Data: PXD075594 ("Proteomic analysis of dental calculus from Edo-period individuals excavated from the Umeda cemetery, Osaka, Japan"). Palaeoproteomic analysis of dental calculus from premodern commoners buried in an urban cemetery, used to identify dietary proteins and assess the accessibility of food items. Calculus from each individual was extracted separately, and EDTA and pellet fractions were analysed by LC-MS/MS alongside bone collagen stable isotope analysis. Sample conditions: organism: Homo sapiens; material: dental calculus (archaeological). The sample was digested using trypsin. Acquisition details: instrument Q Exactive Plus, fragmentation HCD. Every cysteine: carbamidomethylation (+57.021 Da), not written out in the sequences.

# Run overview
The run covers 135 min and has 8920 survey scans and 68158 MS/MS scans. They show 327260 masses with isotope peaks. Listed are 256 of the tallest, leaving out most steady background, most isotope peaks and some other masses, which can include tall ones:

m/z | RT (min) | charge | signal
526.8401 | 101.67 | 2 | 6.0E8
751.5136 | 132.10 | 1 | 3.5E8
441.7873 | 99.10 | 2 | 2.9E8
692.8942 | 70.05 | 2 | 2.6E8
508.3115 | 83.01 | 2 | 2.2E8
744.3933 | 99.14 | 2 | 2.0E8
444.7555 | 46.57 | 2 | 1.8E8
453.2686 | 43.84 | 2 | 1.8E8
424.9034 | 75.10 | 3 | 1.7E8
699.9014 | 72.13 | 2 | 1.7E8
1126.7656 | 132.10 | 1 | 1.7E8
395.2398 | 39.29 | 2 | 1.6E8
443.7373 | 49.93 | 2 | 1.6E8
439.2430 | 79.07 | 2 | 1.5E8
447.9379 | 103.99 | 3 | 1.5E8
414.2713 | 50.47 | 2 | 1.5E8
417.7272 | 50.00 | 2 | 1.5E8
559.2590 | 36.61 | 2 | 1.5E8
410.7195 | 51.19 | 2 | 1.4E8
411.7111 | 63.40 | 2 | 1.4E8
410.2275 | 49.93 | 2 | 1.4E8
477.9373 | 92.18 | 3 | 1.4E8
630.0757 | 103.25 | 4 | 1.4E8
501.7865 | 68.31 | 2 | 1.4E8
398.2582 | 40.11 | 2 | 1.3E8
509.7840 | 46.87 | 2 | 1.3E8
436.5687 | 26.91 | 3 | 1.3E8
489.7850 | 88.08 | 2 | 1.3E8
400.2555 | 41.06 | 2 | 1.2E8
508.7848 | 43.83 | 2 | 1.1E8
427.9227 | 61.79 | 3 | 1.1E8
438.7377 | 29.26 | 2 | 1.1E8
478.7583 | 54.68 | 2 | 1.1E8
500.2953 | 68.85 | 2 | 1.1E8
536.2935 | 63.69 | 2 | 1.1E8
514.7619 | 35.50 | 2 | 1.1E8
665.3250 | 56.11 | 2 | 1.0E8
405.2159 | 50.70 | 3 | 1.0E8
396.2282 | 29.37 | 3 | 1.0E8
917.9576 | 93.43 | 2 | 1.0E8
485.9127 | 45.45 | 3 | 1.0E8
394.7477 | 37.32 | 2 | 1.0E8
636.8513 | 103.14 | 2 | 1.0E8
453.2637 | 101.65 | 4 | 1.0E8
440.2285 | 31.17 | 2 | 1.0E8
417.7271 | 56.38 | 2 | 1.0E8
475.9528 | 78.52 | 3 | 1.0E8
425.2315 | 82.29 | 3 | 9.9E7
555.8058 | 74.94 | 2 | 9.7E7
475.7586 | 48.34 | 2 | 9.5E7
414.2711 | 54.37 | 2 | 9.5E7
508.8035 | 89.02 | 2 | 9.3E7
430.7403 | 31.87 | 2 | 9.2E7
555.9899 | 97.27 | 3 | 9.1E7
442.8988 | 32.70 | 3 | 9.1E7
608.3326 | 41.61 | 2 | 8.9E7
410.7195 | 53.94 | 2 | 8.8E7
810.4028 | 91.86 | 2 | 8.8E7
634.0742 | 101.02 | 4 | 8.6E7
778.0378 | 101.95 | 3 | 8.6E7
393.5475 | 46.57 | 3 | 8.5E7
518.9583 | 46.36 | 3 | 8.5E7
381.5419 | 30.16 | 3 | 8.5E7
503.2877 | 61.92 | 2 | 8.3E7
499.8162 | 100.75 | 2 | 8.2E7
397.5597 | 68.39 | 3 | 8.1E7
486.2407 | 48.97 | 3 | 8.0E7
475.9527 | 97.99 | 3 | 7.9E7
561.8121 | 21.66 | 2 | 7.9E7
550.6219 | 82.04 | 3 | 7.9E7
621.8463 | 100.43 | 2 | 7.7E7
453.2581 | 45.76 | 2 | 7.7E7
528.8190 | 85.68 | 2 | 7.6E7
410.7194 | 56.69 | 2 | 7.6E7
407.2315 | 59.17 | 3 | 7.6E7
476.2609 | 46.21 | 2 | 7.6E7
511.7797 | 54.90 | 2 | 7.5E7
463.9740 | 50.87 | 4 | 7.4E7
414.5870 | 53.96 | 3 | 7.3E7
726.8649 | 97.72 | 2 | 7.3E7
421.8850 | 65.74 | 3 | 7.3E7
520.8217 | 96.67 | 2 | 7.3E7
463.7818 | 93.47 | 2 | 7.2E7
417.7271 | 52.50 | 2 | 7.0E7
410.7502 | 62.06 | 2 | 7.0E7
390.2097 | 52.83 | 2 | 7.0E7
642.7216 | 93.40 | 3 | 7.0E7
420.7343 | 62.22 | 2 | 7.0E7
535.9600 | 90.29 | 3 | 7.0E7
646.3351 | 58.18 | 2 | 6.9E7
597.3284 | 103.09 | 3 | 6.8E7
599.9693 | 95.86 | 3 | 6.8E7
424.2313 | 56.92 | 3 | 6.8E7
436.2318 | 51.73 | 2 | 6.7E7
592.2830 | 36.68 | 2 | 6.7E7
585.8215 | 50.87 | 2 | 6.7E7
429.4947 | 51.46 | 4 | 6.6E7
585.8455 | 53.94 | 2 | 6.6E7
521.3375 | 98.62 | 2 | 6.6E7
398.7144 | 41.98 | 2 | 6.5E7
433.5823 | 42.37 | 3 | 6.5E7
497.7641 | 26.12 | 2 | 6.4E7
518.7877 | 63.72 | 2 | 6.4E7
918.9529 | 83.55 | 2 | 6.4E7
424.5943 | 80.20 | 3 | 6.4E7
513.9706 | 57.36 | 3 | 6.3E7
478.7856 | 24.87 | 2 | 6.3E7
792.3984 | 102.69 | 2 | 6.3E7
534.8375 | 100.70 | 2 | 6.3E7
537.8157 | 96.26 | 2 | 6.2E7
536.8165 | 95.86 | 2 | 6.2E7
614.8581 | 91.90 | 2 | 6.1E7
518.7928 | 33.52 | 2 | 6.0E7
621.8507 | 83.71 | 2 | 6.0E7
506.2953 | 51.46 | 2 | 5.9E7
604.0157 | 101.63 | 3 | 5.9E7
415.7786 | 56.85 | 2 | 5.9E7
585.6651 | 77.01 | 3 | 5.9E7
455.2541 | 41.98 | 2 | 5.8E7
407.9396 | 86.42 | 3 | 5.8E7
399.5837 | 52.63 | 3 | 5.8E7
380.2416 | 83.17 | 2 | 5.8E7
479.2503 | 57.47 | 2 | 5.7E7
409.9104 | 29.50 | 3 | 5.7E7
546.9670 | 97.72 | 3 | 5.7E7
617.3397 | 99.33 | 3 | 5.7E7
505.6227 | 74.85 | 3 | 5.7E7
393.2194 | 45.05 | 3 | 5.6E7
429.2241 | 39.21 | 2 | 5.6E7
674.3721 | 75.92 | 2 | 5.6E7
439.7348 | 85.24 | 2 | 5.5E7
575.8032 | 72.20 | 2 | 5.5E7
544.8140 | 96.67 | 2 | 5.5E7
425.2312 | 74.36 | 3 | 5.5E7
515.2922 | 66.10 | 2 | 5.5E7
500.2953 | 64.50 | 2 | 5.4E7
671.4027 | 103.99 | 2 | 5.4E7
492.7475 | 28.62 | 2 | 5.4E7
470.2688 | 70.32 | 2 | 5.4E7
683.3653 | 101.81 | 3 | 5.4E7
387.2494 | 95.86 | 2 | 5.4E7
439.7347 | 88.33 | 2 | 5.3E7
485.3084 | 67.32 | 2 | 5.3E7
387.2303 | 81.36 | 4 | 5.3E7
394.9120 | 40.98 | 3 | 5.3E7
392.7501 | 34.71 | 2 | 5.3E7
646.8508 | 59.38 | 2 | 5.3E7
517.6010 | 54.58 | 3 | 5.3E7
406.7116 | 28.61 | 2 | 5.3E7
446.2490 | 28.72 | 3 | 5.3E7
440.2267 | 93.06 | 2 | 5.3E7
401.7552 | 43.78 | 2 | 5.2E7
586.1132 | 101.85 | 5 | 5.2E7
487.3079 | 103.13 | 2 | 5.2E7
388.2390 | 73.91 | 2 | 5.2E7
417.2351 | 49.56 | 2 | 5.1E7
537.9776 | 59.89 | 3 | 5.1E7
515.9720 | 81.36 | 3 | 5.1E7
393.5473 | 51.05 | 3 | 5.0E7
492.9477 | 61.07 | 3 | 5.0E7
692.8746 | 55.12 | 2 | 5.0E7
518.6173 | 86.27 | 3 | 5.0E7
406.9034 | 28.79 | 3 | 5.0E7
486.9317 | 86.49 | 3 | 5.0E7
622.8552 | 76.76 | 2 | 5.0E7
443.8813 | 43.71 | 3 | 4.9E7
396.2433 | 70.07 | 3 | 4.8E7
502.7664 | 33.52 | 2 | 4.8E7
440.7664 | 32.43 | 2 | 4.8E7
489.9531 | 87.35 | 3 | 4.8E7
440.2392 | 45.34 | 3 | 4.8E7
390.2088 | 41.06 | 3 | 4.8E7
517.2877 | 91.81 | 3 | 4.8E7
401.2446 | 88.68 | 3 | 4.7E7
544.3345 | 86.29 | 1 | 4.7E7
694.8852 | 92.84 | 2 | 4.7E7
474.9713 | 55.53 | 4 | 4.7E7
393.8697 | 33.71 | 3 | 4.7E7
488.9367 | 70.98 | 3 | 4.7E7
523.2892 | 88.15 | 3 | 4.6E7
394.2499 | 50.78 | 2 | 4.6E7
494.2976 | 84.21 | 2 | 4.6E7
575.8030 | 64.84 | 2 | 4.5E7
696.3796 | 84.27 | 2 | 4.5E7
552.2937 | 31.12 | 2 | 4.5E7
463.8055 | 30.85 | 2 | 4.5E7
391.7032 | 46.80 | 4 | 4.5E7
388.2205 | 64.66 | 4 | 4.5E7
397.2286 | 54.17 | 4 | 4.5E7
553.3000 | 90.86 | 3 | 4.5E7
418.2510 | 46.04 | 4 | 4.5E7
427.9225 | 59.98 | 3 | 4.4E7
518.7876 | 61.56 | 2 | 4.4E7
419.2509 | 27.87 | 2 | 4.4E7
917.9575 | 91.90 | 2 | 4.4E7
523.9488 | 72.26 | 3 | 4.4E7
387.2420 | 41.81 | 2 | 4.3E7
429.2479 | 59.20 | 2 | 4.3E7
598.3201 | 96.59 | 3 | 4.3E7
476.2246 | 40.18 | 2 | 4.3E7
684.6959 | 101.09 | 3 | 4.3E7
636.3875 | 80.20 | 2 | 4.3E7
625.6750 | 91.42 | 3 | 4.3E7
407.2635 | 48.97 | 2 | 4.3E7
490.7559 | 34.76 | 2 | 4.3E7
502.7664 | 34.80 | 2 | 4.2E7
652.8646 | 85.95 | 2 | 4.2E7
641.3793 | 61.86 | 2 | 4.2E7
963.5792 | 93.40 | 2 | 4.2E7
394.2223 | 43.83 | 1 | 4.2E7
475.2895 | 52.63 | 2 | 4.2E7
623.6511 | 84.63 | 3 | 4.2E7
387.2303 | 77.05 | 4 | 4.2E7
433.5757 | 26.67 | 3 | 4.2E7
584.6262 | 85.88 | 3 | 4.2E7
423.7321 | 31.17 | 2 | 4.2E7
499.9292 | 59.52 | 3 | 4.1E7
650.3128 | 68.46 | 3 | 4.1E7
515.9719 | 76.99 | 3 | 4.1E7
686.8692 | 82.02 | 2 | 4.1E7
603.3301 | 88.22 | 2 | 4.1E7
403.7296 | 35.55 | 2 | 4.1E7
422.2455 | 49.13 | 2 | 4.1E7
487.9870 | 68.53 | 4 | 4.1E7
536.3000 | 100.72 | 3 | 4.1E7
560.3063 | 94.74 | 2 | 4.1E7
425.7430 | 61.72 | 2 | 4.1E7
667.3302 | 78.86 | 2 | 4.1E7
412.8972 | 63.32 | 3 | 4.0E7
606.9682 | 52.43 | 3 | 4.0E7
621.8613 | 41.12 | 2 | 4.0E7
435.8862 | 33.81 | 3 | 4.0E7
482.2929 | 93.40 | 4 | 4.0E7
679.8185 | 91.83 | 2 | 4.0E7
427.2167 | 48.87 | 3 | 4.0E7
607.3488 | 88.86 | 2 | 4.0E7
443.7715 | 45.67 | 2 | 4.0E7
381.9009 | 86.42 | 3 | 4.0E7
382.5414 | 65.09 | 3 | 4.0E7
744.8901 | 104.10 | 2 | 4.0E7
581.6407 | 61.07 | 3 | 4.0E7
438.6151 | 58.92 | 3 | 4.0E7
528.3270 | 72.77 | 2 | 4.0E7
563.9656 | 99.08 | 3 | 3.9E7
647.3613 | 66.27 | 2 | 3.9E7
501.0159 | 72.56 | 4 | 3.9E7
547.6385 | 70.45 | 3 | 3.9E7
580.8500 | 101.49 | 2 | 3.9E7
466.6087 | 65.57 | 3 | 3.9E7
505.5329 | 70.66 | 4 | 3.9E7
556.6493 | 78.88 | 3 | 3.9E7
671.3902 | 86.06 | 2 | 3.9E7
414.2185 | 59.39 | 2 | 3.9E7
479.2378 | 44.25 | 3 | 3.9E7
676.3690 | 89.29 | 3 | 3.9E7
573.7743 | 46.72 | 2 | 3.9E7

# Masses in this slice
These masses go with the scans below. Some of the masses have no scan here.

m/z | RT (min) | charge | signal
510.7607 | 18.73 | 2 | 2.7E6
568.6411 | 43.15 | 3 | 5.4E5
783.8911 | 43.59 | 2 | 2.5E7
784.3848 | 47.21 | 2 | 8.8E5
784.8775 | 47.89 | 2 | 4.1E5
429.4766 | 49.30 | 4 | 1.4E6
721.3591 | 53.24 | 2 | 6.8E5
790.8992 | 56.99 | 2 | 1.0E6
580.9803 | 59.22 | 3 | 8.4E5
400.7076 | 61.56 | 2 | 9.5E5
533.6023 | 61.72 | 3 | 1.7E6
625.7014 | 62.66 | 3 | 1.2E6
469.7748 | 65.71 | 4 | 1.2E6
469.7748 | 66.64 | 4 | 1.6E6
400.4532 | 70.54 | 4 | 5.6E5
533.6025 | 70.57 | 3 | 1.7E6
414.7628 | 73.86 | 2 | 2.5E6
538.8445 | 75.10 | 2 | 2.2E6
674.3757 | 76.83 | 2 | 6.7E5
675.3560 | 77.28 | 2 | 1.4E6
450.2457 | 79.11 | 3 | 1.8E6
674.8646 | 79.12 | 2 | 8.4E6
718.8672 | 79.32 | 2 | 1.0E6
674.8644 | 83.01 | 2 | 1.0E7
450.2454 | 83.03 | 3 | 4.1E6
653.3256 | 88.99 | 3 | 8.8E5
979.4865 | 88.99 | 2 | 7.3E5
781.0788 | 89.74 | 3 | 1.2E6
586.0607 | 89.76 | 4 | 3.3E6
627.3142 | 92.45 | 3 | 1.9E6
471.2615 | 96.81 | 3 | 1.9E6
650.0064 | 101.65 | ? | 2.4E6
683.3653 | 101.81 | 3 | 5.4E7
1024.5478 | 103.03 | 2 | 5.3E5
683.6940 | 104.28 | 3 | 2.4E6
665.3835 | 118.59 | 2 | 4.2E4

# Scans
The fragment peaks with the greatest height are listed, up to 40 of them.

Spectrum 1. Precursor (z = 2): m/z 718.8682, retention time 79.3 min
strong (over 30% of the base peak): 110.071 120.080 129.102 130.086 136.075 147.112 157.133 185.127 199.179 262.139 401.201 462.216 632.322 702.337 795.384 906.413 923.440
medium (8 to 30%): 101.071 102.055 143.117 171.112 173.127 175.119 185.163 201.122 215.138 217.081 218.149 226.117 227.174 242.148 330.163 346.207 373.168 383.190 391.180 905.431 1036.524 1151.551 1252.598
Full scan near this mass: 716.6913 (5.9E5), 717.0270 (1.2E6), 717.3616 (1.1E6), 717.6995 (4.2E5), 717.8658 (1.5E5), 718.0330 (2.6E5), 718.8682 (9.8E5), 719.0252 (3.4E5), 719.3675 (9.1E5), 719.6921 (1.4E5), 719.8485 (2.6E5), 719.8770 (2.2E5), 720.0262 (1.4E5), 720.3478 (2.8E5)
Candidate peptides:
1. AITDIQYGLAEDK, high, 99%
Identified fragments: 147.11 [y1], 262.14 [y2], 391.18 [y3], 462.22 [y4], 632.32 [y6], 795.38 [y7], 923.44 [y8], 1036.52 [y9], 1151.55 [y10], 1252.60 [y11], 185.13 [b2], 401.20 [b4], 129.10 [y1-H2O], 130.09 [y1-NH3], 373.17 [y3-H2O], 905.43 [y8-H2O], 906.41 [y8-NH3], 383.19 [b4-H2O], 157.13 [a2], 143.12 [internal GL-CO], 171.11 [internal GL], 215.14 [internal IT], 217.08 [internal TD], 242.15 [internal IQ], 330.16 [internal ITD], 101.07 [Imm-Q], 102.06 [Imm-E], 136.08 [Imm-Y]

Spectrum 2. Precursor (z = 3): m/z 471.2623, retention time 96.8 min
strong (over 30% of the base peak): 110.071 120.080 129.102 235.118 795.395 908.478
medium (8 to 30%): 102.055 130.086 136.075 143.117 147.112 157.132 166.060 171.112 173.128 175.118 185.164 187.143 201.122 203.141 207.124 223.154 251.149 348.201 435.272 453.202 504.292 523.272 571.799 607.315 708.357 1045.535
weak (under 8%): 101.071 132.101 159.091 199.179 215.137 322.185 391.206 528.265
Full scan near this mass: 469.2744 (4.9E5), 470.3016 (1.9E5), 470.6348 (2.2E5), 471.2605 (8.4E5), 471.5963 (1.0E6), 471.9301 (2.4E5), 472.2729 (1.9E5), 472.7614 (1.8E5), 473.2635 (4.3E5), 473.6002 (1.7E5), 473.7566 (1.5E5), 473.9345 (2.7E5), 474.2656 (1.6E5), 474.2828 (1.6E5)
Candidate peptides:
1. LGVPHISTGDLFR, high, 99%
Identified fragments: 175.12 [y1], 322.19 [y2], 435.27 [y3], 607.32 [y5], 708.36 [y6], 795.40 [y7], 908.48 [y8], 1045.54 [y9], 523.27 [y9++], 571.80 [y10++], 171.11 [b2], 504.29 [b5], 143.12 [a2], 173.13 [internal IS-CO], 201.12 [internal IS], 207.12 [internal PH-CO], 223.15 [internal HI-CO], 235.12 [internal PH], 251.15 [internal HI], 348.20 [internal PHI], 391.21 [internal GVPH], 110.07 [Imm-H], 120.08 [Imm-F]

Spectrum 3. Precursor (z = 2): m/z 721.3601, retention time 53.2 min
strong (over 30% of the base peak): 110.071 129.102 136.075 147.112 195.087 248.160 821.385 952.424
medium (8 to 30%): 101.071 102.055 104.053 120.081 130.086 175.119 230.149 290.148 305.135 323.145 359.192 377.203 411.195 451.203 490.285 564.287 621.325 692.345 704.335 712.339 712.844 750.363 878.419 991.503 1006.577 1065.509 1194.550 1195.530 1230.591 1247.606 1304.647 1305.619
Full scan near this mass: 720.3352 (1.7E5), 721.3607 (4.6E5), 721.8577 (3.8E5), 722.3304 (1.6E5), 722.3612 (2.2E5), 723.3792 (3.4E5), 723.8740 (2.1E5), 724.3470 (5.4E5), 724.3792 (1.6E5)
Candidate peptides:
1. HGQQIQEMLETK, high, 99%
Identified fragments: 147.11 [y1], 248.16 [y2], 377.20 [y3], 490.29 [y4], 621.33 [y5], 750.36 [y6], 878.42 [y7], 991.50 [y8], 1304.65 [y11], 195.09 [b2], 323.15 [b3], 451.20 [b4], 564.29 [b5], 692.35 [b6], 821.39 [b7], 411.20 [b7++], 952.42 [b8], 1065.51 [b9], 1194.55 [b10], 129.10 [y1-H2O], 130.09 [y1-NH3], 230.15 [y2-H2O], 359.19 [y3-H2O], 1230.59 [y10-NH3], 305.14 [b3-H2O], 712.84 [precursor-NH3++], 101.07 [Imm-Q], 102.06 [Imm-E], 104.05 [Imm-M], 110.07 [Imm-H]

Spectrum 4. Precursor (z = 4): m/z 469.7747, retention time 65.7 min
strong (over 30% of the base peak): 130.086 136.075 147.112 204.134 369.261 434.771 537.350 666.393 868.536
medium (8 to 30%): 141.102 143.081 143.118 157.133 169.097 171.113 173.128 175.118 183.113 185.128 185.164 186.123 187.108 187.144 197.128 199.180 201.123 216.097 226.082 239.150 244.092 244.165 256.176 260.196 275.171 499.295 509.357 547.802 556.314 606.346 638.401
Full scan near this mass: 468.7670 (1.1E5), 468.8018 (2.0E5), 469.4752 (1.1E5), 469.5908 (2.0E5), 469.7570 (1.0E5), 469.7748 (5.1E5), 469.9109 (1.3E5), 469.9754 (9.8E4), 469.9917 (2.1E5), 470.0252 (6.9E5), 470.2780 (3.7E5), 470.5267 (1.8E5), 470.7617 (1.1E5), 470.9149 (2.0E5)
Candidate peptides:
1. VRIPAEVNQ(+0.98)PGRIAVAGK, medium, 80%
2. VRIPAEVN(+0.98)QPGRIAVAGK, very low, 20%
Positional isomers that this scan does not fully resolve.
Identified fragments for the first candidate: 147.11 [y1], 204.13 [y2], 275.17 [y3], 868.54 [y9], 434.77 [y9++], 499.30 [y10++], 556.31 [y11++], 256.18 [b2], 369.26 [b3], 537.35 [b5], 666.39 [b6], 130.09 [y1-NH3], 186.12 [y2-H2O], 187.11 [y2-NH3], 547.80 [y11-NH3++], 239.15 [b2-NH3], 509.36 [a5], 638.40 [a6], 141.10 [internal PA-CO], 143.12 [internal AV-CO], 157.13 [internal IA-CO], 169.10 [internal PA], 171.11 [internal AV], 185.13 [internal IA], 216.10 [internal NQ(+0.98)-CO], 244.09 [internal NQ(+0.98)]

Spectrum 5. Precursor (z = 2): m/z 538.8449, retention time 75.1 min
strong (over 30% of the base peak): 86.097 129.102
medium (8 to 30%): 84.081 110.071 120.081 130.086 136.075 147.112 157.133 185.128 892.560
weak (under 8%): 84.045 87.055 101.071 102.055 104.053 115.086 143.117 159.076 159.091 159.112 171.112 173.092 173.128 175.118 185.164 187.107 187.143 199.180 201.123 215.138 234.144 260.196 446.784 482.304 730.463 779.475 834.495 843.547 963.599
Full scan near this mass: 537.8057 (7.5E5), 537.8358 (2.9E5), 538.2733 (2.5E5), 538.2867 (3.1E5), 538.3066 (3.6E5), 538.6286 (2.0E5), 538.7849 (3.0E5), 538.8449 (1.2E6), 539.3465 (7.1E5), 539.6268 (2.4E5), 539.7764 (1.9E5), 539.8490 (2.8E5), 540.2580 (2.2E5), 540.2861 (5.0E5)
Candidate peptides:
1. IAIYRLISK, high, 99%
Identified fragments: 147.11 [y1], 234.14 [y2], 779.48 [y6], 892.56 [y7], 446.78 [y7++], 963.60 [y8], 482.30 [y8++], 185.13 [b2], 730.46 [b6], 843.55 [b7], 129.10 [y1-H2O], 130.09 [y1-NH3], 157.13 [a2], 173.13 [internal IS-CO], 201.12 [internal IS], 84.08 [Imm-K-NH3], 86.10 [Imm-L/I], 136.08 [Imm-Y]

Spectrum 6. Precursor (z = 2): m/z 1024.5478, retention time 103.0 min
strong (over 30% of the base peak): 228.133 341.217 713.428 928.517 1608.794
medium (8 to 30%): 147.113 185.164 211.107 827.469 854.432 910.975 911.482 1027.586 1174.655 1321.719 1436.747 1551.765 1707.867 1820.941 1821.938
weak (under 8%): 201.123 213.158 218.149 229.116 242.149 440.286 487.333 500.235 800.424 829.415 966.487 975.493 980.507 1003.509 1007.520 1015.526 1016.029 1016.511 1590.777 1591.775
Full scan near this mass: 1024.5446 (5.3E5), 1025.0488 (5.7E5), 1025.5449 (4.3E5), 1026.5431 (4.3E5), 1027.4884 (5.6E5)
Candidate peptides:
1. VQIVGDDFFVTNPERLAK, low, 50%
2. VQLVGDDFFVTNPERLAK, low, 50%
Mass alone cannot separate the I and L versions.
Identified fragments for the first candidate: 147.11 [y1], 218.15 [y2], 487.33 [y4], 713.43 [y6], 827.47 [y7], 928.52 [y8], 1027.59 [y9], 1174.66 [y10], 1321.72 [y11], 1436.75 [y12], 1551.77 [y13], 1608.79 [y14], 1707.87 [y15], 854.43 [y15++], 1820.94 [y16], 910.98 [y16++], 228.13 [b2], 341.22 [b3], 440.29 [b4], 201.12 [y2-NH3], 911.48 [y8-NH3], 1590.78 [y14-H2O], 1591.78 [y14-NH3], 966.49 [y17-NH3++], 211.11 [b2-NH3], 1015.53 [precursor-H2O++], 1016.03 [precursor-NH3++], 185.16 [internal IV-CO], 213.16 [internal IV], 242.15 [internal QI], 1821.94 [y16 13C]

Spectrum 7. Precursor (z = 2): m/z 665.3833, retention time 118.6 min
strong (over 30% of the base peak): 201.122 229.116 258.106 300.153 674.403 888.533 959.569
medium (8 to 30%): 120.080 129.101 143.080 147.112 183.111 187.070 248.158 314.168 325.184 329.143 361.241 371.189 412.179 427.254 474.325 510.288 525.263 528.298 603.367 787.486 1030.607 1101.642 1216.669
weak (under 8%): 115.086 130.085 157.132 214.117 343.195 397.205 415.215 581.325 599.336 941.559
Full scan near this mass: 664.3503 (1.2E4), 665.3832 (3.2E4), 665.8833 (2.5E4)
Candidate peptides:
1. IDAAATLAELLTK, high, 99%
Identified fragments: 147.11 [y1], 248.16 [y2], 361.24 [y3], 474.33 [y4], 603.37 [y5], 674.40 [y6], 787.49 [y7], 888.53 [y8], 959.57 [y9], 1030.61 [y10], 1101.64 [y11], 1216.67 [y12], 229.12 [b2], 300.15 [b3], 371.19 [b4], 129.10 [y1-H2O], 130.09 [y1-NH3], 941.56 [y9-H2O], 525.26 [b6-H2O], 201.12 [a2], 343.20 [a4], 115.09 [internal AA-CO], 143.08 [internal AA], 187.07 [internal DA], 214.12 [internal AAA], 258.11 [internal DAA], 314.17 [internal LAE], 329.14 [internal DAAA], 415.22 [internal TLAE], 427.25 [internal LAEL]

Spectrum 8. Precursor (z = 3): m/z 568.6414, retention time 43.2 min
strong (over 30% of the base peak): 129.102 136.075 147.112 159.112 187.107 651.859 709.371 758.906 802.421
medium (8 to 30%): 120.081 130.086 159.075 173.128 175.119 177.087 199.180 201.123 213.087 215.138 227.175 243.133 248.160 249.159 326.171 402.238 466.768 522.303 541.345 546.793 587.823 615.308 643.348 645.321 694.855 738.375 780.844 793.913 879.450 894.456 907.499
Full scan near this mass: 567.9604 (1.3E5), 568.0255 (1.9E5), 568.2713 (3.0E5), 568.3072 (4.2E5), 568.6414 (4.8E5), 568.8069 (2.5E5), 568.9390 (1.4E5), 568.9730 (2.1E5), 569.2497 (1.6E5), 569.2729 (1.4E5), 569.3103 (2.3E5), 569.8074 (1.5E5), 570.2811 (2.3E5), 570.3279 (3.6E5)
Candidate peptides:
1. VSVDQLEAARTERTK with an M+1 precursor, high, 99%
Identified fragments: 147.11 [y1], 248.16 [y2], 466.77 [y8++], 587.82 [y10++], 651.86 [y11++], 709.37 [y12++], 758.91 [y13++], 802.42 [y14++], 187.11 [b2], 129.10 [y1-H2O], 130.09 [y1-NH3], 643.35 [y11-NH3++], 793.91 [y14-NH3++], 159.11 [a2], 215.14 [internal LE-CO], 243.13 [internal LE]

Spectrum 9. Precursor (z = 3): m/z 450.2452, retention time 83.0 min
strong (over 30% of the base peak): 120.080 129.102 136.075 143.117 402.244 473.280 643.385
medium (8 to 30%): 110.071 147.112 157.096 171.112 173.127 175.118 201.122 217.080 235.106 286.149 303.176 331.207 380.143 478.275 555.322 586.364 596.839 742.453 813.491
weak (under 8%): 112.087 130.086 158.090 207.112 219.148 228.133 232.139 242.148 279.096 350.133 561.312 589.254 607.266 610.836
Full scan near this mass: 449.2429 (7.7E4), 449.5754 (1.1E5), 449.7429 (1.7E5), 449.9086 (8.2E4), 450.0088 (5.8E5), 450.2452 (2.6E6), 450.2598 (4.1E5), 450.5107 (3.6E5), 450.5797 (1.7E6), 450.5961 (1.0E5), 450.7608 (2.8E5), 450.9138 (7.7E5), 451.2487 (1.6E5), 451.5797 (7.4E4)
Candidate peptides:
1. GVTN(+0.98)YAVGLAVQR, fairly high, 95%
Identified fragments: 175.12 [y1], 303.18 [y2], 402.24 [y3], 473.28 [y4], 586.36 [y5], 643.39 [y6], 742.45 [y7], 813.49 [y8], 157.10 [b2], 607.27 [b6], 158.09 [y1-NH3], 286.15 [y2-NH3], 589.25 [b6-H2O], 129.10 [a2], 143.12 [internal AV-CO], 171.11 [internal AV], 173.13 [internal VT-CO], 201.12 [internal VT], 207.11 [internal YA-CO], 217.08 [internal TN(+0.98)], 228.13 [internal VQ], 235.11 [internal YA], 242.15 [internal GLA], 279.10 [internal N(+0.98)Y], 350.13 [internal N(+0.98)YA], 380.14 [internal TN(+0.98)Y], 112.09 [Imm-R-NH3], 136.08 [Imm-Y]

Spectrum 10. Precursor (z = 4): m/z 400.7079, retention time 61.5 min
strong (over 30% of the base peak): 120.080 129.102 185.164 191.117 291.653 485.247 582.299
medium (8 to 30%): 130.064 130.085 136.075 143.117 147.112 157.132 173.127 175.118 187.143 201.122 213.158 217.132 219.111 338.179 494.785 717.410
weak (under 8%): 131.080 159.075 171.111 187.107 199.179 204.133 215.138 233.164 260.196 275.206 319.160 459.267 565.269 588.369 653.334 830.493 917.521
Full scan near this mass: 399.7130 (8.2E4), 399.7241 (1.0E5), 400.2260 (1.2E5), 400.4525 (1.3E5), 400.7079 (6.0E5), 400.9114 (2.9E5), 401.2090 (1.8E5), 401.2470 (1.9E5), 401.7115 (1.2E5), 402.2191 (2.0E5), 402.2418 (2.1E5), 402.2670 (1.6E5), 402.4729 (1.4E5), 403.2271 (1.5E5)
Candidate peptides: not identified

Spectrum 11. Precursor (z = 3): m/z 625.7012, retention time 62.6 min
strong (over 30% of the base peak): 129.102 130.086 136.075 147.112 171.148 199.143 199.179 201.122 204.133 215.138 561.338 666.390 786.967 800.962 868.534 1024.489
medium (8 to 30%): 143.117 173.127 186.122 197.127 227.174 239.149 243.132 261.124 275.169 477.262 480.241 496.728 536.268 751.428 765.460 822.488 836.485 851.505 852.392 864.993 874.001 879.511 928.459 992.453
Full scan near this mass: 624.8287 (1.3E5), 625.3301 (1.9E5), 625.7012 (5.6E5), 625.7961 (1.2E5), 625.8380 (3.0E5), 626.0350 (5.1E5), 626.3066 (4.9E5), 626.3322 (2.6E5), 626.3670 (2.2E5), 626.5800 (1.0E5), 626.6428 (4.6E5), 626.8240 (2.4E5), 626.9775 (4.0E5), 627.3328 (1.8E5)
Candidate peptides:
1. VRIPAEVNQPGRIAVAGK, fairly high, 90%
Identified fragments: 147.11 [y1], 204.13 [y2], 275.17 [y3], 868.53 [y9], 666.39 [b6], 765.46 [b7], 879.51 [b8], 751.43 [b14++], 800.96 [b15++], 836.49 [b16++], 864.99 [b17++], 129.10 [y1-H2O], 130.09 [y1-NH3], 186.12 [y2-H2O], 851.51 [y9-NH3], 239.15 [b2-NH3]

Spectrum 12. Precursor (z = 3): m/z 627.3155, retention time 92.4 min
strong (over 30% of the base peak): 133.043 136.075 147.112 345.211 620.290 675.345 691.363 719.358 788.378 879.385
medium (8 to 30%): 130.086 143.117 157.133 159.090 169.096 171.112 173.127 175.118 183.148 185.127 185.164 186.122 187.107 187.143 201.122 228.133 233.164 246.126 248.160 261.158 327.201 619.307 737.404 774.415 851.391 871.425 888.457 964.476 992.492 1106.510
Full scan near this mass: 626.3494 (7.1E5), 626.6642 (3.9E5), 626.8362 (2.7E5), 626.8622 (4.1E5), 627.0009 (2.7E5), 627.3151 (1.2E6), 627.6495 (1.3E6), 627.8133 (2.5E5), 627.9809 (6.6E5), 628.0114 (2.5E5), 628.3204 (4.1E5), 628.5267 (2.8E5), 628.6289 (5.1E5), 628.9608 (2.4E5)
Candidate peptides:
1. RYWGGVCLNVGCIPTK, high, 99%
Identified fragments: 147.11 [y1], 248.16 [y2], 345.21 [y3], 675.35 [y6], 774.42 [y7], 888.46 [y8], 620.29 [b5], 719.36 [b6], 879.39 [b7], 1106.51 [b9], 130.09 [y1-NH3], 327.20 [y3-H2O], 871.43 [y8-NH3], 691.36 [a6], 851.39 [a7], 228.13 [internal LN], 133.04 [Imm-C(cam)], 136.08 [Imm-Y], 159.09 [Imm-W]

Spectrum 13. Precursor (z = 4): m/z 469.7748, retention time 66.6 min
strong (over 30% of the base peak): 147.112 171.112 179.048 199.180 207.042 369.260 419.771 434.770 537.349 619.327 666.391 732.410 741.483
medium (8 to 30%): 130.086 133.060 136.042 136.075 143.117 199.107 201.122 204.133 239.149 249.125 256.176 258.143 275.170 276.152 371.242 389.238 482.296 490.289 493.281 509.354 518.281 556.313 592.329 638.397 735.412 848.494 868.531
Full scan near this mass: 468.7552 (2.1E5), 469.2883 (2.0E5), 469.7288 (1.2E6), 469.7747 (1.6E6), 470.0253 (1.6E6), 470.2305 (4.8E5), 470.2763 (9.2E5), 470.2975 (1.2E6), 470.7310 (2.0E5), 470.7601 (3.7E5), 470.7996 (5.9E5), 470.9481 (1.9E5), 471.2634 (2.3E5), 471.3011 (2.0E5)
Against scan 11, the neutral mass is about 0.99 Da heavier. The peaks in common include scan 11's b6, y1, y2, y3 and y9.
Candidate peptides:
1. VRIPAEVN(+0.98)QPGRIAVAGK, low, 55%
2. VRIPAEVNQ(+0.98)PGRIAVAGK, low, 40%
Positional isomers that this scan does not fully resolve.
Identified fragments for the first candidate: 147.11 [y1], 204.13 [y2], 275.17 [y3], 868.53 [y9], 434.77 [y9++], 556.31 [y11++], 256.18 [b2], 369.26 [b3], 537.35 [b5], 666.39 [b6], 130.09 [y1-NH3], 258.14 [y3-NH3], 490.29 [y10-NH3++], 239.15 [b2-NH3], 509.35 [a5], 638.40 [a6]

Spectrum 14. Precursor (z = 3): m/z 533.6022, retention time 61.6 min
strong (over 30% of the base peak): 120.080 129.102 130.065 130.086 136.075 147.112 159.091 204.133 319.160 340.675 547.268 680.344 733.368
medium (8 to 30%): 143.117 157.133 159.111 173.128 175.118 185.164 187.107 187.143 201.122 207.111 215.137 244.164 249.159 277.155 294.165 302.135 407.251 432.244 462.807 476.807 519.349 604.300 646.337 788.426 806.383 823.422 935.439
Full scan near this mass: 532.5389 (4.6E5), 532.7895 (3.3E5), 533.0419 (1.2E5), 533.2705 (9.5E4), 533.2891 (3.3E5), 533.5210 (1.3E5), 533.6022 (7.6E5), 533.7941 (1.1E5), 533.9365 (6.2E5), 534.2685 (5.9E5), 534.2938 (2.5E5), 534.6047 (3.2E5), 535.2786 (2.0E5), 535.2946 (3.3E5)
Candidate peptides:
1. RHIGTDWSVDIDGK, high, 99%
Identified fragments: 147.11 [y1], 204.13 [y2], 319.16 [y3], 432.24 [y4], 547.27 [y5], 646.34 [y6], 733.37 [y7], 294.17 [b2], 407.25 [b3], 680.34 [b6], 340.68 [b6++], 129.10 [y1-H2O], 130.09 [y1-NH3], 187.11 [y2-NH3], 302.14 [y3-NH3], 935.44 [b8-H2O], 159.09 [Imm-W]

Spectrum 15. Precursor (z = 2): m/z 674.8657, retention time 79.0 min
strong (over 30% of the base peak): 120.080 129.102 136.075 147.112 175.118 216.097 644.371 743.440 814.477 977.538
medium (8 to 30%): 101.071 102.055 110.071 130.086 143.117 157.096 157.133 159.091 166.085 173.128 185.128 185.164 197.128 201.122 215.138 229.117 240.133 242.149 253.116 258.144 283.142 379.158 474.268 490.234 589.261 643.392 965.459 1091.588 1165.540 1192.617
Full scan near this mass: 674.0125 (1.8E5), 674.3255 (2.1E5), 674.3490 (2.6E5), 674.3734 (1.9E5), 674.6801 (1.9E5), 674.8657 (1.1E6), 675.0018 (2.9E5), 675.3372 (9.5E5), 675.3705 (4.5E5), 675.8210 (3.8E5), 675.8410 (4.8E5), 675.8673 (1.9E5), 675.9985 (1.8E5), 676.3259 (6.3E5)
Candidate peptides:
1. GVTNYAVGLAVQ(+0.98)R, fairly high, 95%
Identified fragments: 175.12 [y1], 474.27 [y4], 644.37 [y6], 743.44 [y7], 814.48 [y8], 977.54 [y9], 1091.59 [y10], 1192.62 [y11], 157.10 [b2], 258.14 [b3], 240.13 [b3-H2O], 589.26 [b6-NH3], 129.10 [a2], 157.13 [internal LA-CO], 173.13 [internal VT-CO], 185.13 [internal LA], 201.12 [internal VT], 216.10 [internal TN], 229.12 [internal VQ(+0.98)], 242.15 [internal GLA], 379.16 [internal TNY], 136.08 [Imm-Y]

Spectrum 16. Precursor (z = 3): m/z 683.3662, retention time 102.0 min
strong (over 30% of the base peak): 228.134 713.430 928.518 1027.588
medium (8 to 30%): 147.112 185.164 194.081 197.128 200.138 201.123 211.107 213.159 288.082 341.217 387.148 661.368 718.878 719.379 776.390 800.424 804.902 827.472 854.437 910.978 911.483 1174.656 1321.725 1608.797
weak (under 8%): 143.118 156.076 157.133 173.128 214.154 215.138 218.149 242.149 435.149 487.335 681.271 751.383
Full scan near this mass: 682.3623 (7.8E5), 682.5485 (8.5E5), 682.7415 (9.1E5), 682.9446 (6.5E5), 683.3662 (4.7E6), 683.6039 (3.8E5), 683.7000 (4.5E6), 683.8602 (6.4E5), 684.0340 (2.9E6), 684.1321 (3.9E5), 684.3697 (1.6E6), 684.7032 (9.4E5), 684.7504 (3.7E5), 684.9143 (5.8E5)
Candidate peptides:
1. VQIVGDDFFVTNPERLAK, low, 50%
2. VQLVGDDFFVTNPERLAK, low, 50%
Mass alone cannot separate the I and L versions.
Identified fragments for the first candidate: 147.11 [y1], 218.15 [y2], 487.34 [y4], 713.43 [y6], 827.47 [y7], 928.52 [y8], 1027.59 [y9], 1174.66 [y10], 1321.73 [y11], 661.37 [y11++], 718.88 [y12++], 776.39 [y13++], 1608.80 [y14], 804.90 [y14++], 854.44 [y15++], 910.98 [y16++], 228.13 [b2], 341.22 [b3], 201.12 [y2-NH3], 911.48 [y8-NH3], 211.11 [b2-NH3], 200.14 [a2], 185.16 [internal IV-CO], 213.16 [internal IV], 214.15 [internal QI-CO], 242.15 [internal QI], 288.08 [internal GDD], 387.15 [internal VGDD], 435.15 [internal GDDF], 719.38 [y12++ 13C]

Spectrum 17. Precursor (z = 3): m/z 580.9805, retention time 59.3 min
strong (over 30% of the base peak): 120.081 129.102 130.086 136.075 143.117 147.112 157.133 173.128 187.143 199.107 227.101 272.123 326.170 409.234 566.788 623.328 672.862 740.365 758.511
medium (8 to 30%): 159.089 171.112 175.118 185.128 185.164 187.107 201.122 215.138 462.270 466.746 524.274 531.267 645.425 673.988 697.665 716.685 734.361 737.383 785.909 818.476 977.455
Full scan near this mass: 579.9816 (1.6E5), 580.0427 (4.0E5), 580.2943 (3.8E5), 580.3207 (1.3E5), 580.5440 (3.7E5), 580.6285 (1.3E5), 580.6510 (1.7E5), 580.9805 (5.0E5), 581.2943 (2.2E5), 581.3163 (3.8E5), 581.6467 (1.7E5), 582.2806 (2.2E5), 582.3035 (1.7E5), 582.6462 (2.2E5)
Candidate peptides:
1. AVPEVIAEN(+0.98)GGTAVRTR, high, 98%
Identified fragments: 175.12 [y1], 409.23 [y8++], 466.75 [y9++], 531.27 [y10++], 566.79 [y11++], 623.33 [y12++], 672.86 [y13++], 737.38 [y14++], 785.91 [y15++], 524.27 [y15+++], 171.11 [b2], 143.12 [a2], 326.17 [internal VPE]

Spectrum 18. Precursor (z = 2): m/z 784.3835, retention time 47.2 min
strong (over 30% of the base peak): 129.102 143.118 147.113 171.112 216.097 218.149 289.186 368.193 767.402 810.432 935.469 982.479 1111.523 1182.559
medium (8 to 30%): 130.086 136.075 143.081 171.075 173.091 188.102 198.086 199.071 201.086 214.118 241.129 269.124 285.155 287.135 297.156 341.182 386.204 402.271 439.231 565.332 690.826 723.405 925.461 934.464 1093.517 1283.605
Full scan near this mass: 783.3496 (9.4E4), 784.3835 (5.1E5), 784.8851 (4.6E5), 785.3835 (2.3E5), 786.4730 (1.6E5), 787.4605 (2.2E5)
Candidate peptides:
1. AVNTAQ(+0.98)GDSSAYLAAK, high, 99%
Identified fragments: 147.11 [y1], 218.15 [y2], 289.19 [y3], 402.27 [y4], 565.33 [y5], 723.41 [y7], 810.43 [y8], 925.46 [y9], 982.48 [y10], 1111.52 [y11], 1182.56 [y12], 1283.61 [y13], 171.11 [b2], 285.16 [b3], 386.20 [b4], 129.10 [y1-H2O], 130.09 [y1-NH3], 1093.52 [y11-H2O], 368.19 [b4-H2O], 439.23 [b5-H2O], 143.12 [a2], 143.08 [internal AA], 173.09 [internal TA], 188.10 [internal NT-CO], 198.09 [internal NT-H2O], 201.09 [internal AQ(+0.98)], 214.12 [internal VN], 216.10 [internal NT], 269.12 [internal NTA-H2O], 287.14 [internal NTA], 136.08 [Imm-Y]

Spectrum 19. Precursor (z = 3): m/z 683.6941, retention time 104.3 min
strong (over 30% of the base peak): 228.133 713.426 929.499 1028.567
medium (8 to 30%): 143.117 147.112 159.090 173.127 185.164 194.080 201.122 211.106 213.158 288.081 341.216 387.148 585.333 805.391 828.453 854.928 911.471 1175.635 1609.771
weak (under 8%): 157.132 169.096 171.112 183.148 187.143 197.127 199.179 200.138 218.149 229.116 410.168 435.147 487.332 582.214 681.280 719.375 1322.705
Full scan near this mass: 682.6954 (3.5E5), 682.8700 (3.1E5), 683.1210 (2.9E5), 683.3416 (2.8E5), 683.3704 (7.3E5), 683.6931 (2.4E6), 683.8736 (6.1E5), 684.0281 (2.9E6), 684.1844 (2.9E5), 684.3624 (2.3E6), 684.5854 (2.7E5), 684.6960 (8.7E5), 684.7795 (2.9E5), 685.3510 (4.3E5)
Candidate peptides:
1. VQIVGDDFFVTN(+0.98)PERLAK, low, 50%
2. VQLVGDDFFVTN(+0.98)PERLAK, low, 50%
Mass alone cannot separate the I and L versions.
Identified fragments for the first candidate: 147.11 [y1], 218.15 [y2], 487.33 [y4], 713.43 [y6], 828.45 [y7], 929.50 [y8], 1028.57 [y9], 1175.64 [y10], 1322.71 [y11], 719.38 [y12++], 1609.77 [y14], 805.39 [y14++], 854.93 [y15++], 911.47 [y16++], 228.13 [b2], 341.22 [b3], 201.12 [y2-NH3], 211.11 [b2-NH3], 200.14 [a2], 185.16 [internal IV-CO], 213.16 [internal IV], 288.08 [internal GDD], 387.15 [internal VGDD], 410.17 [internal DFF], 435.15 [internal GDDF]

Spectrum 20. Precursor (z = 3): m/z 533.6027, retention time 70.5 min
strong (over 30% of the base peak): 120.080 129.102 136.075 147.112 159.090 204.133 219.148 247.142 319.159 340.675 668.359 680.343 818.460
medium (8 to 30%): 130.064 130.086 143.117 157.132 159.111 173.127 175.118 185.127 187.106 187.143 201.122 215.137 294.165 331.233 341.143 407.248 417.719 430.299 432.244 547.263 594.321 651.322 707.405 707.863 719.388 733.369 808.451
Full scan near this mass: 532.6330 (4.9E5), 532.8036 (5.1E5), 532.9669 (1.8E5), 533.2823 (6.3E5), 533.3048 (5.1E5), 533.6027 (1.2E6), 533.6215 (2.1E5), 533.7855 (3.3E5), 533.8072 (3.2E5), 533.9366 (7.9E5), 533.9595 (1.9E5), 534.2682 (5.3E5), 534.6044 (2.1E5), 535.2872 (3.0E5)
Same precursor as scan 14, but 9 min later. The peaks in common include scan 14's b6, b6++, y1, y2, y3, y4, y5 and y7.
Candidate peptides:
1. RHIGTDWSVDIDGK, high, 99%
Identified fragments: 147.11 [y1], 204.13 [y2], 319.16 [y3], 432.24 [y4], 547.26 [y5], 733.37 [y7], 294.17 [b2], 407.25 [b3], 680.34 [b6], 340.68 [b6++], 129.10 [y1-H2O], 130.09 [y1-NH3], 187.11 [y2-NH3], 159.09 [Imm-W]

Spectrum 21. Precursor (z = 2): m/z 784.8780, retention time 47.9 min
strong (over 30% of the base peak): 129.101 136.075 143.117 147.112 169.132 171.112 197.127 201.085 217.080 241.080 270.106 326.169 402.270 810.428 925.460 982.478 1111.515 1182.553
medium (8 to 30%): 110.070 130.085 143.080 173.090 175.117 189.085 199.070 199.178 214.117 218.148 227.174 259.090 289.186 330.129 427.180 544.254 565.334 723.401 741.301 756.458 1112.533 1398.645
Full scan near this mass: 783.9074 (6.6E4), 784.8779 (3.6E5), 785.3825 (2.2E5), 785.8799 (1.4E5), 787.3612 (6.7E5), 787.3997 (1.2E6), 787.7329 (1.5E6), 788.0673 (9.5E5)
Against scan 18, this peptide measures about 0.99 Da heavier. Shared peaks include scan 18's y4, y5, y7, y8, y9, y10, y11 and y12.
Candidate peptides:
1. AVN(+0.98)TAQ(+0.98)GDSSAYLAAK, fairly high, 95%
Identified fragments: 147.11 [y1], 218.15 [y2], 289.19 [y3], 402.27 [y4], 565.33 [y5], 723.40 [y7], 810.43 [y8], 925.46 [y9], 982.48 [y10], 1111.52 [y11], 1182.55 [y12], 1398.65 [y14], 171.11 [b2], 129.10 [y1-H2O], 130.09 [y1-NH3], 741.30 [b8-H2O], 143.12 [a2], 143.08 [internal AA], 173.09 [internal TA], 189.09 [internal N(+0.98)T-CO], 199.07 [internal N(+0.98)T-H2O], 201.09 [internal AQ(+0.98)], 217.08 [internal N(+0.98)T], 136.08 [Imm-Y]

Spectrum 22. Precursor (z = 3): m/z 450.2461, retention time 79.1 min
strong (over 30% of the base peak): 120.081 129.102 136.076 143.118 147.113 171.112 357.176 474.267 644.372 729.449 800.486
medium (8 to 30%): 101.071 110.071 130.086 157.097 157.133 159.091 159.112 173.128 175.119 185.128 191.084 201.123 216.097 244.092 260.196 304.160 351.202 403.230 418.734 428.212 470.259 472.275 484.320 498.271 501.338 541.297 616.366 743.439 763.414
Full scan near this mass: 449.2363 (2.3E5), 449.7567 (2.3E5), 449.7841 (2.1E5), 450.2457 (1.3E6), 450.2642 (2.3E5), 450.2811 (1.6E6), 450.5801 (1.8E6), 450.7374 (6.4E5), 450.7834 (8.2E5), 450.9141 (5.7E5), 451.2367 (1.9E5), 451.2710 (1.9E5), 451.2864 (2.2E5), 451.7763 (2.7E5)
The same neutral mass as scan 15, at another charge and at about the same time. The peaks in common include that scan's b2, y1, y4, y6 and y7.
Candidate peptides:
1. GVTNYAVGLAVQ(+0.98)R, high, 99%
Identified fragments: 175.12 [y1], 304.16 [y2], 403.23 [y3], 474.27 [y4], 644.37 [y6], 743.44 [y7], 157.10 [b2], 129.10 [a2], 136.08 [Imm-Y]

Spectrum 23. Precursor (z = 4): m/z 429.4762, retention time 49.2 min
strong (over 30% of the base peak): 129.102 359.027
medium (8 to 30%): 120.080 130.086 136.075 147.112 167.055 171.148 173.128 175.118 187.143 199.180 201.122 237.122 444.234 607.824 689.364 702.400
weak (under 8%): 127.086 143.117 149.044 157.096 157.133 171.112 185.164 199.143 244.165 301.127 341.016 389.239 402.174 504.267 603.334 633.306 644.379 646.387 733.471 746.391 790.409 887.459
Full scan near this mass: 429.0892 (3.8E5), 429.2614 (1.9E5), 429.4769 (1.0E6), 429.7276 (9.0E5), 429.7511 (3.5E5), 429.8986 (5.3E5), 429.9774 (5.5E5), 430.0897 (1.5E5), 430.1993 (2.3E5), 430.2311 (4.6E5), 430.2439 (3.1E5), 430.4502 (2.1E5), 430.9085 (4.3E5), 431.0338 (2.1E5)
Candidate peptides:
1. VTYHPSCHGLRFIK, fairly high, 90%
Identified fragments: 147.11 [y1], 733.47 [y6], 607.82 [y10++], 201.12 [b2], 129.10 [y1-H2O], 130.09 [y1-NH3], 173.13 [a2], 402.17 [internal TYH], 120.08 [Imm-F], 136.08 [Imm-Y]

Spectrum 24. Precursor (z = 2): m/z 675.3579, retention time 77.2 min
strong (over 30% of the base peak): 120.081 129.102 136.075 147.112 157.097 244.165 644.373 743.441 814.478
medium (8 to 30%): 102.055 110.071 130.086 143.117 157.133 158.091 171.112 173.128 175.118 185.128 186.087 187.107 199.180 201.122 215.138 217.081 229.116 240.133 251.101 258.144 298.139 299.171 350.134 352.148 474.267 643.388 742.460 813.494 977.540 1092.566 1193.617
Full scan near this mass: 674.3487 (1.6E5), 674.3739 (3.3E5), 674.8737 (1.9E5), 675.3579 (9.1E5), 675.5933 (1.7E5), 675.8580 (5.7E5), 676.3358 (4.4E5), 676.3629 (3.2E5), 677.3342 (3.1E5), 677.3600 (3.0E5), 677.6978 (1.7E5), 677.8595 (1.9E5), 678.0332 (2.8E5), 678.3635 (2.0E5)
Compared with scan 15, this peptide measures about 0.98 Da heavier. Shared peaks include scan 15's b2, b3, y1, y4, y6, y7, y8 and y9. Moved by the same mass: scan 15's y10 to 1092.57, y11 to 1193.62.
Candidate peptides:
1. GVTN(+0.98)YAVGLAVQ(+0.98)R, high, 99%
Identified fragments: 175.12 [y1], 474.27 [y4], 644.37 [y6], 743.44 [y7], 814.48 [y8], 977.54 [y9], 1092.57 [y10], 1193.62 [y11], 157.10 [b2], 258.14 [b3], 158.09 [y1-NH3], 240.13 [b3-H2O], 129.10 [a2], 143.12 [internal AV-CO], 157.13 [internal LA-CO], 171.11 [internal AV], 173.13 [internal VT-CO], 185.13 [internal LA], 201.12 [internal VT], 217.08 [internal TN(+0.98)], 229.12 [internal VQ(+0.98)], 350.13 [internal N(+0.98)YA], 136.08 [Imm-Y]

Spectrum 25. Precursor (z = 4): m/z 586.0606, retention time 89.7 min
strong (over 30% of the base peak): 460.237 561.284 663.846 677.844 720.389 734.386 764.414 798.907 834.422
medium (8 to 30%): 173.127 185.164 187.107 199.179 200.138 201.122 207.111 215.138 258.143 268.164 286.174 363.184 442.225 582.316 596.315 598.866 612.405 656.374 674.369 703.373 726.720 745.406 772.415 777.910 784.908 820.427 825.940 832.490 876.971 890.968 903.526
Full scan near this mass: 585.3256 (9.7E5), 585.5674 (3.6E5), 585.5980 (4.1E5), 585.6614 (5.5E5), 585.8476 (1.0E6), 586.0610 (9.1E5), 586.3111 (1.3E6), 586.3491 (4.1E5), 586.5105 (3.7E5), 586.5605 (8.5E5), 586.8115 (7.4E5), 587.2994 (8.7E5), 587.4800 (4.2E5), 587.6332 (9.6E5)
Candidate peptides:
1. YAERIFSRPAYIEALTPSEK, fairly high, 90%
Identified fragments: 363.18 [y3], 460.24 [y4], 561.28 [y5], 674.37 [y6], 745.41 [y7], 726.72 [y19+++], 596.32 [b10++], 677.84 [b11++], 734.39 [b12++], 798.91 [b13++], 834.42 [b14++], 890.97 [b15++], 258.14 [y2-H2O], 442.23 [y4-H2O], 207.11 [a2], 215.14 [internal LT], 268.16 [internal ALT-H2O], 286.17 [internal ALT]

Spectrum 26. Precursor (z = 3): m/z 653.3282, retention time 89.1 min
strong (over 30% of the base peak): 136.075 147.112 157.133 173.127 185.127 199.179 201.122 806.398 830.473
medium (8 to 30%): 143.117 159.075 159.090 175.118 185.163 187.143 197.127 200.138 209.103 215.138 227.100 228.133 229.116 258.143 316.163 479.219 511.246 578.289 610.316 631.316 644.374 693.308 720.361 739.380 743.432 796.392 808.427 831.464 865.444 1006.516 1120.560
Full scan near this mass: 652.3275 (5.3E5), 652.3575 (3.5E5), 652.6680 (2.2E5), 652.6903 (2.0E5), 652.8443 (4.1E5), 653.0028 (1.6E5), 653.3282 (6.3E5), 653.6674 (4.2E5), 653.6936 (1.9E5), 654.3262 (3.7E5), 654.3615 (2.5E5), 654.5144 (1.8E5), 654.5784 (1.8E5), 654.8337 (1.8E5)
Candidate peptides:
1. HAPEITAVTNQWVNSYK, fairly high, 90%
Identified fragments: 147.11 [y1], 511.25 [y4], 610.32 [y5], 796.39 [y6], 209.10 [b2], 720.36 [b7], 631.32 [b6-H2O], 316.16 [b6-H2O++], 136.08 [Imm-Y], 159.09 [Imm-W]

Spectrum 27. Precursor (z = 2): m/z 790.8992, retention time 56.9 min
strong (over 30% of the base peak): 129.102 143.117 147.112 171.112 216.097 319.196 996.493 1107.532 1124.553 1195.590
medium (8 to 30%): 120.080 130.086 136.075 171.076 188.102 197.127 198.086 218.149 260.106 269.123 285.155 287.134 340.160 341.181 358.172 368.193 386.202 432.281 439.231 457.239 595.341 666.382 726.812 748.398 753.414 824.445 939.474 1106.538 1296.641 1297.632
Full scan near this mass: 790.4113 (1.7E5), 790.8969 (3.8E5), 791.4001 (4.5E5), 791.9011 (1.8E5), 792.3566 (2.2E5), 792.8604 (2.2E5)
Candidate peptides: unassigned

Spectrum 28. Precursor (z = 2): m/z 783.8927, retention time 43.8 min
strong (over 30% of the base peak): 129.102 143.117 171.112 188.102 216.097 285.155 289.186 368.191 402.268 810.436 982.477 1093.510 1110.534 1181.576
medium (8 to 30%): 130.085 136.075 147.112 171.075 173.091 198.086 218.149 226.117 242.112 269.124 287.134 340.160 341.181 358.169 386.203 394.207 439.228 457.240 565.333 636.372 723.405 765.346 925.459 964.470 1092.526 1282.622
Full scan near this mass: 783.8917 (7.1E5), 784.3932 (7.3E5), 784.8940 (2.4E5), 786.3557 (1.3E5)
Compared with scan 18, this peptide measures about 0.98 Da lighter. The peaks in common include that scan's y2, y3, y4, y5, y7, y8, y9 and y10. Moved by the same mass: scan 18's y11 to 1110.53, y12 to 1181.58, y13 to 1282.62.
Candidate peptides:
1. AVNTAQGDSSAYLAAK, high, 99%
Identified fragments: 147.11 [y1], 218.15 [y2], 289.19 [y3], 402.27 [y4], 565.33 [y5], 636.37 [y6], 723.41 [y7], 810.44 [y8], 925.46 [y9], 982.48 [y10], 1110.53 [y11], 1181.58 [y12], 1282.62 [y13], 171.11 [b2], 285.16 [b3], 386.20 [b4], 457.24 [b5], 129.10 [y1-H2O], 130.09 [y1-NH3], 964.47 [y10-H2O], 1092.53 [y11-H2O], 1093.51 [y11-NH3], 368.19 [b4-H2O], 439.23 [b5-H2O], 143.12 [a2], 173.09 [internal TA], 188.10 [internal NT-CO], 198.09 [internal NT-H2O], 216.10 [internal NT], 269.12 [internal NTA-H2O], 287.13 [internal NTA], 358.17 [internal TAQG], 136.08 [Imm-Y]

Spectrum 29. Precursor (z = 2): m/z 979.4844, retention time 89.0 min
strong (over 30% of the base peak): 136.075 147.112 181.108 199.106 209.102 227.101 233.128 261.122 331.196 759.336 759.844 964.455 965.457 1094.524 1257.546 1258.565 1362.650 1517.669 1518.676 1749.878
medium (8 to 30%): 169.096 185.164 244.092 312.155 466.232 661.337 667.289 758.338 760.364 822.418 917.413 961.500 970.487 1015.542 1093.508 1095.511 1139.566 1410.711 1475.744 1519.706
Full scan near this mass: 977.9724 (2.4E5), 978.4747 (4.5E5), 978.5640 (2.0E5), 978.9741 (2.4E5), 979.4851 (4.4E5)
Candidate peptides:
1. AGNAPALGGTCLNVGCIPSK with an M+1 precursor, fairly high, 85%
2. none of these, very low, 15%
Identified fragments: 147.11 [y1], 331.20 [y3], 661.34 [y6], 1362.65 [y13], 1475.74 [y14], 822.42 [y16++], 970.49 [precursor-NH3++]

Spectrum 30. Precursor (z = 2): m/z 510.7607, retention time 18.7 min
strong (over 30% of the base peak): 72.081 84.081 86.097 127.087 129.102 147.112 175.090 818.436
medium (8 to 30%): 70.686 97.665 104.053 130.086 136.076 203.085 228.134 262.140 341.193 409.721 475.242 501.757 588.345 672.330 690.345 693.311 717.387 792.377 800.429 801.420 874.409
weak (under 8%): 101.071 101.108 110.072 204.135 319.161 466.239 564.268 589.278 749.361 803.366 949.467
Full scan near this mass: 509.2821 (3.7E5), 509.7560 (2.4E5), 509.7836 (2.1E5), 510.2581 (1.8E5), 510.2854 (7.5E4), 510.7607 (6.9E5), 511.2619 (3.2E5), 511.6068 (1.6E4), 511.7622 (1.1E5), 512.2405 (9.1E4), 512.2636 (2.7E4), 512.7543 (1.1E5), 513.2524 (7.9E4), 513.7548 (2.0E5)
Candidate peptides:
1. AMTERLGDK, high, 99%
Identified fragments: 147.11 [y1], 262.14 [y2], 319.16 [y3], 588.35 [y5], 717.39 [y6], 818.44 [y7], 409.72 [y7++], 949.47 [y8], 475.24 [y8++], 203.09 [b2], 589.28 [b5], 874.41 [b8], 129.10 [y1-H2O], 130.09 [y1-NH3], 800.43 [y7-H2O], 466.24 [y8-H2O++], 175.09 [a2], 501.76 [precursor-H2O++], 84.08 [Imm-K-NH3], 86.10 [Imm-L/I], 101.11 [Imm-K], 104.05 [Imm-M]

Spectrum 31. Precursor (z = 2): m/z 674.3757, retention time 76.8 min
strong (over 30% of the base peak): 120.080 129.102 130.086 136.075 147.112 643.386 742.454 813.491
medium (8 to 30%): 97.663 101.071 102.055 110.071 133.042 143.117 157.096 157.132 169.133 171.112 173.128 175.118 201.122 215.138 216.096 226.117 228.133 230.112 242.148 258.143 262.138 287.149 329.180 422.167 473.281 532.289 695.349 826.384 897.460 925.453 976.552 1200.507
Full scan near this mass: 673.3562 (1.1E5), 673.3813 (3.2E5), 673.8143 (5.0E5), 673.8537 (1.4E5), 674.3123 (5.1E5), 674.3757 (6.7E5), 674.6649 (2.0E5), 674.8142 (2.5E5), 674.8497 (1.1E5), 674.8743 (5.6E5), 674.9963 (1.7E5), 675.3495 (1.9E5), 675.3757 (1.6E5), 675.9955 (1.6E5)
Relative to scan 9, this peptide measures about 0.98 Da lighter. The peaks in common include scan 9's b2, y1, y4, y6, y7 and y8.
Candidate peptides:
1. GVTNYAVGLAVQR, high, 99%
Identified fragments: 175.12 [y1], 473.28 [y4], 643.39 [y6], 742.45 [y7], 813.49 [y8], 976.55 [y9], 157.10 [b2], 258.14 [b3], 129.10 [a2], 143.12 [internal AV-CO], 171.11 [internal AV], 173.13 [internal VT-CO], 201.12 [internal VT], 216.10 [internal TN], 228.13 [internal VQ], 242.15 [internal GLA], 101.07 [Imm-Q], 136.08 [Imm-Y]

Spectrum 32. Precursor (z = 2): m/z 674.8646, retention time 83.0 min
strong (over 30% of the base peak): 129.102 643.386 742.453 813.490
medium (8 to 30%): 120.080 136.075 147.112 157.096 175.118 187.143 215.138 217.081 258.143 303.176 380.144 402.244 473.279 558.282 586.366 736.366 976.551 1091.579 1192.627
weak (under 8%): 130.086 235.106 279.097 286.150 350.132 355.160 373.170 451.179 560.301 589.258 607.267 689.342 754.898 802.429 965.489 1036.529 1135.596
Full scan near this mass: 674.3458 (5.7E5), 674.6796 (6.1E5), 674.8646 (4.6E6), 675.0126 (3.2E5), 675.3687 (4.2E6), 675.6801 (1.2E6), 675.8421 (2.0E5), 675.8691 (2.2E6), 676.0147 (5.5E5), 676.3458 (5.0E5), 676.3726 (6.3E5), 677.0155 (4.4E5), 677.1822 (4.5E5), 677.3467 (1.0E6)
Same neutral mass as scan 9, at another charge and at about the same time. The peaks in common include scan 9's y1, y2, y3, y4, y5, y6, y7 and y8.
Candidate peptides:
1. GVTN(+0.98)YAVGLAVQR, high, 99%
Identified fragments: 175.12 [y1], 303.18 [y2], 402.24 [y3], 473.28 [y4], 586.37 [y5], 643.39 [y6], 742.45 [y7], 813.49 [y8], 976.55 [y9], 1091.58 [y10], 1192.63 [y11], 157.10 [b2], 258.14 [b3], 373.17 [b4], 607.27 [b6], 286.15 [y2-NH3], 355.16 [b4-H2O], 589.26 [b6-H2O], 129.10 [a2], 217.08 [internal TN(+0.98)], 235.11 [internal YA], 279.10 [internal N(+0.98)Y], 350.13 [internal N(+0.98)YA], 380.14 [internal TN(+0.98)Y], 451.18 [internal TN(+0.98)YA], 136.08 [Imm-Y]

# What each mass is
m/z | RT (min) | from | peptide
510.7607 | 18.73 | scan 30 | AMTERLGDK
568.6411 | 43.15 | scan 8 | VSVDQLEAARTERTK with an M+1 precursor
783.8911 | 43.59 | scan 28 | AVNTAQGDSSAYLAAK
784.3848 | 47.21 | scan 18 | AVNTAQ(+0.98)GDSSAYLAAK
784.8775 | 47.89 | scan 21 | AVN(+0.98)TAQ(+0.98)GDSSAYLAAK
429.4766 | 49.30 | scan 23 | VTYHPSCHGLRFIK
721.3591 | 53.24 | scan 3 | HGQQIQEMLETK
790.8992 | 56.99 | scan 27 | no label
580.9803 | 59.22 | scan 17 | AVPEVIAEN(+0.98)GGTAVRTR
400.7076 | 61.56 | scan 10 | no label
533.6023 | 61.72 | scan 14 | RHIGTDWSVDIDGK
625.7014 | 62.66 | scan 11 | VRIPAEVNQPGRIAVAGK
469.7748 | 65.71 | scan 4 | VRIPAEVNQ(+0.98)PGRIAVAGK (site uncertain)
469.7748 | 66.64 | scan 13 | VRIPAEVN(+0.98)QPGRIAVAGK (site uncertain)
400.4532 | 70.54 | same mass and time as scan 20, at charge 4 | RHIGTDWSVDIDGK
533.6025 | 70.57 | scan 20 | RHIGTDWSVDIDGK
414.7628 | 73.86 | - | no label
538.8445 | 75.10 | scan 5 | IAIYRLISK
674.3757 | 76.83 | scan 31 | GVTNYAVGLAVQR
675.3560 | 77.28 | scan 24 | GVTN(+0.98)YAVGLAVQ(+0.98)R
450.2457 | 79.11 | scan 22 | GVTNYAVGLAVQ(+0.98)R
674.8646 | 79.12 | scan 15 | GVTNYAVGLAVQ(+0.98)R
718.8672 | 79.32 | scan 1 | AITDIQYGLAEDK
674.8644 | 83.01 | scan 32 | GVTN(+0.98)YAVGLAVQR
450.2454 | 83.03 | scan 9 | GVTN(+0.98)YAVGLAVQR
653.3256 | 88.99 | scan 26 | HAPEITAVTNQWVNSYK
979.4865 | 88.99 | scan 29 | AGNAPALGGTCLNVGCIPSK with an M+1 precursor
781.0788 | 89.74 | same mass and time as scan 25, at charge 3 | YAERIFSRPAYIEALTPSEK
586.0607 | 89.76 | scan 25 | YAERIFSRPAYIEALTPSEK
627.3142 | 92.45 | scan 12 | RYWGGVCLNVGCIPTK
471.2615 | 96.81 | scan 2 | LGVPHISTGDLFR
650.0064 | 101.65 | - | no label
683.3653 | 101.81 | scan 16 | VQIVGDDFFVTNPERLAK (I or L uncertain)
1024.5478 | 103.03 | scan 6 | VQIVGDDFFVTNPERLAK (I or L uncertain)
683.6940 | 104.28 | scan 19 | VQIVGDDFFVTN(+0.98)PERLAK (I or L uncertain)
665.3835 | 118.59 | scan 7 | IDAAATLAELLTK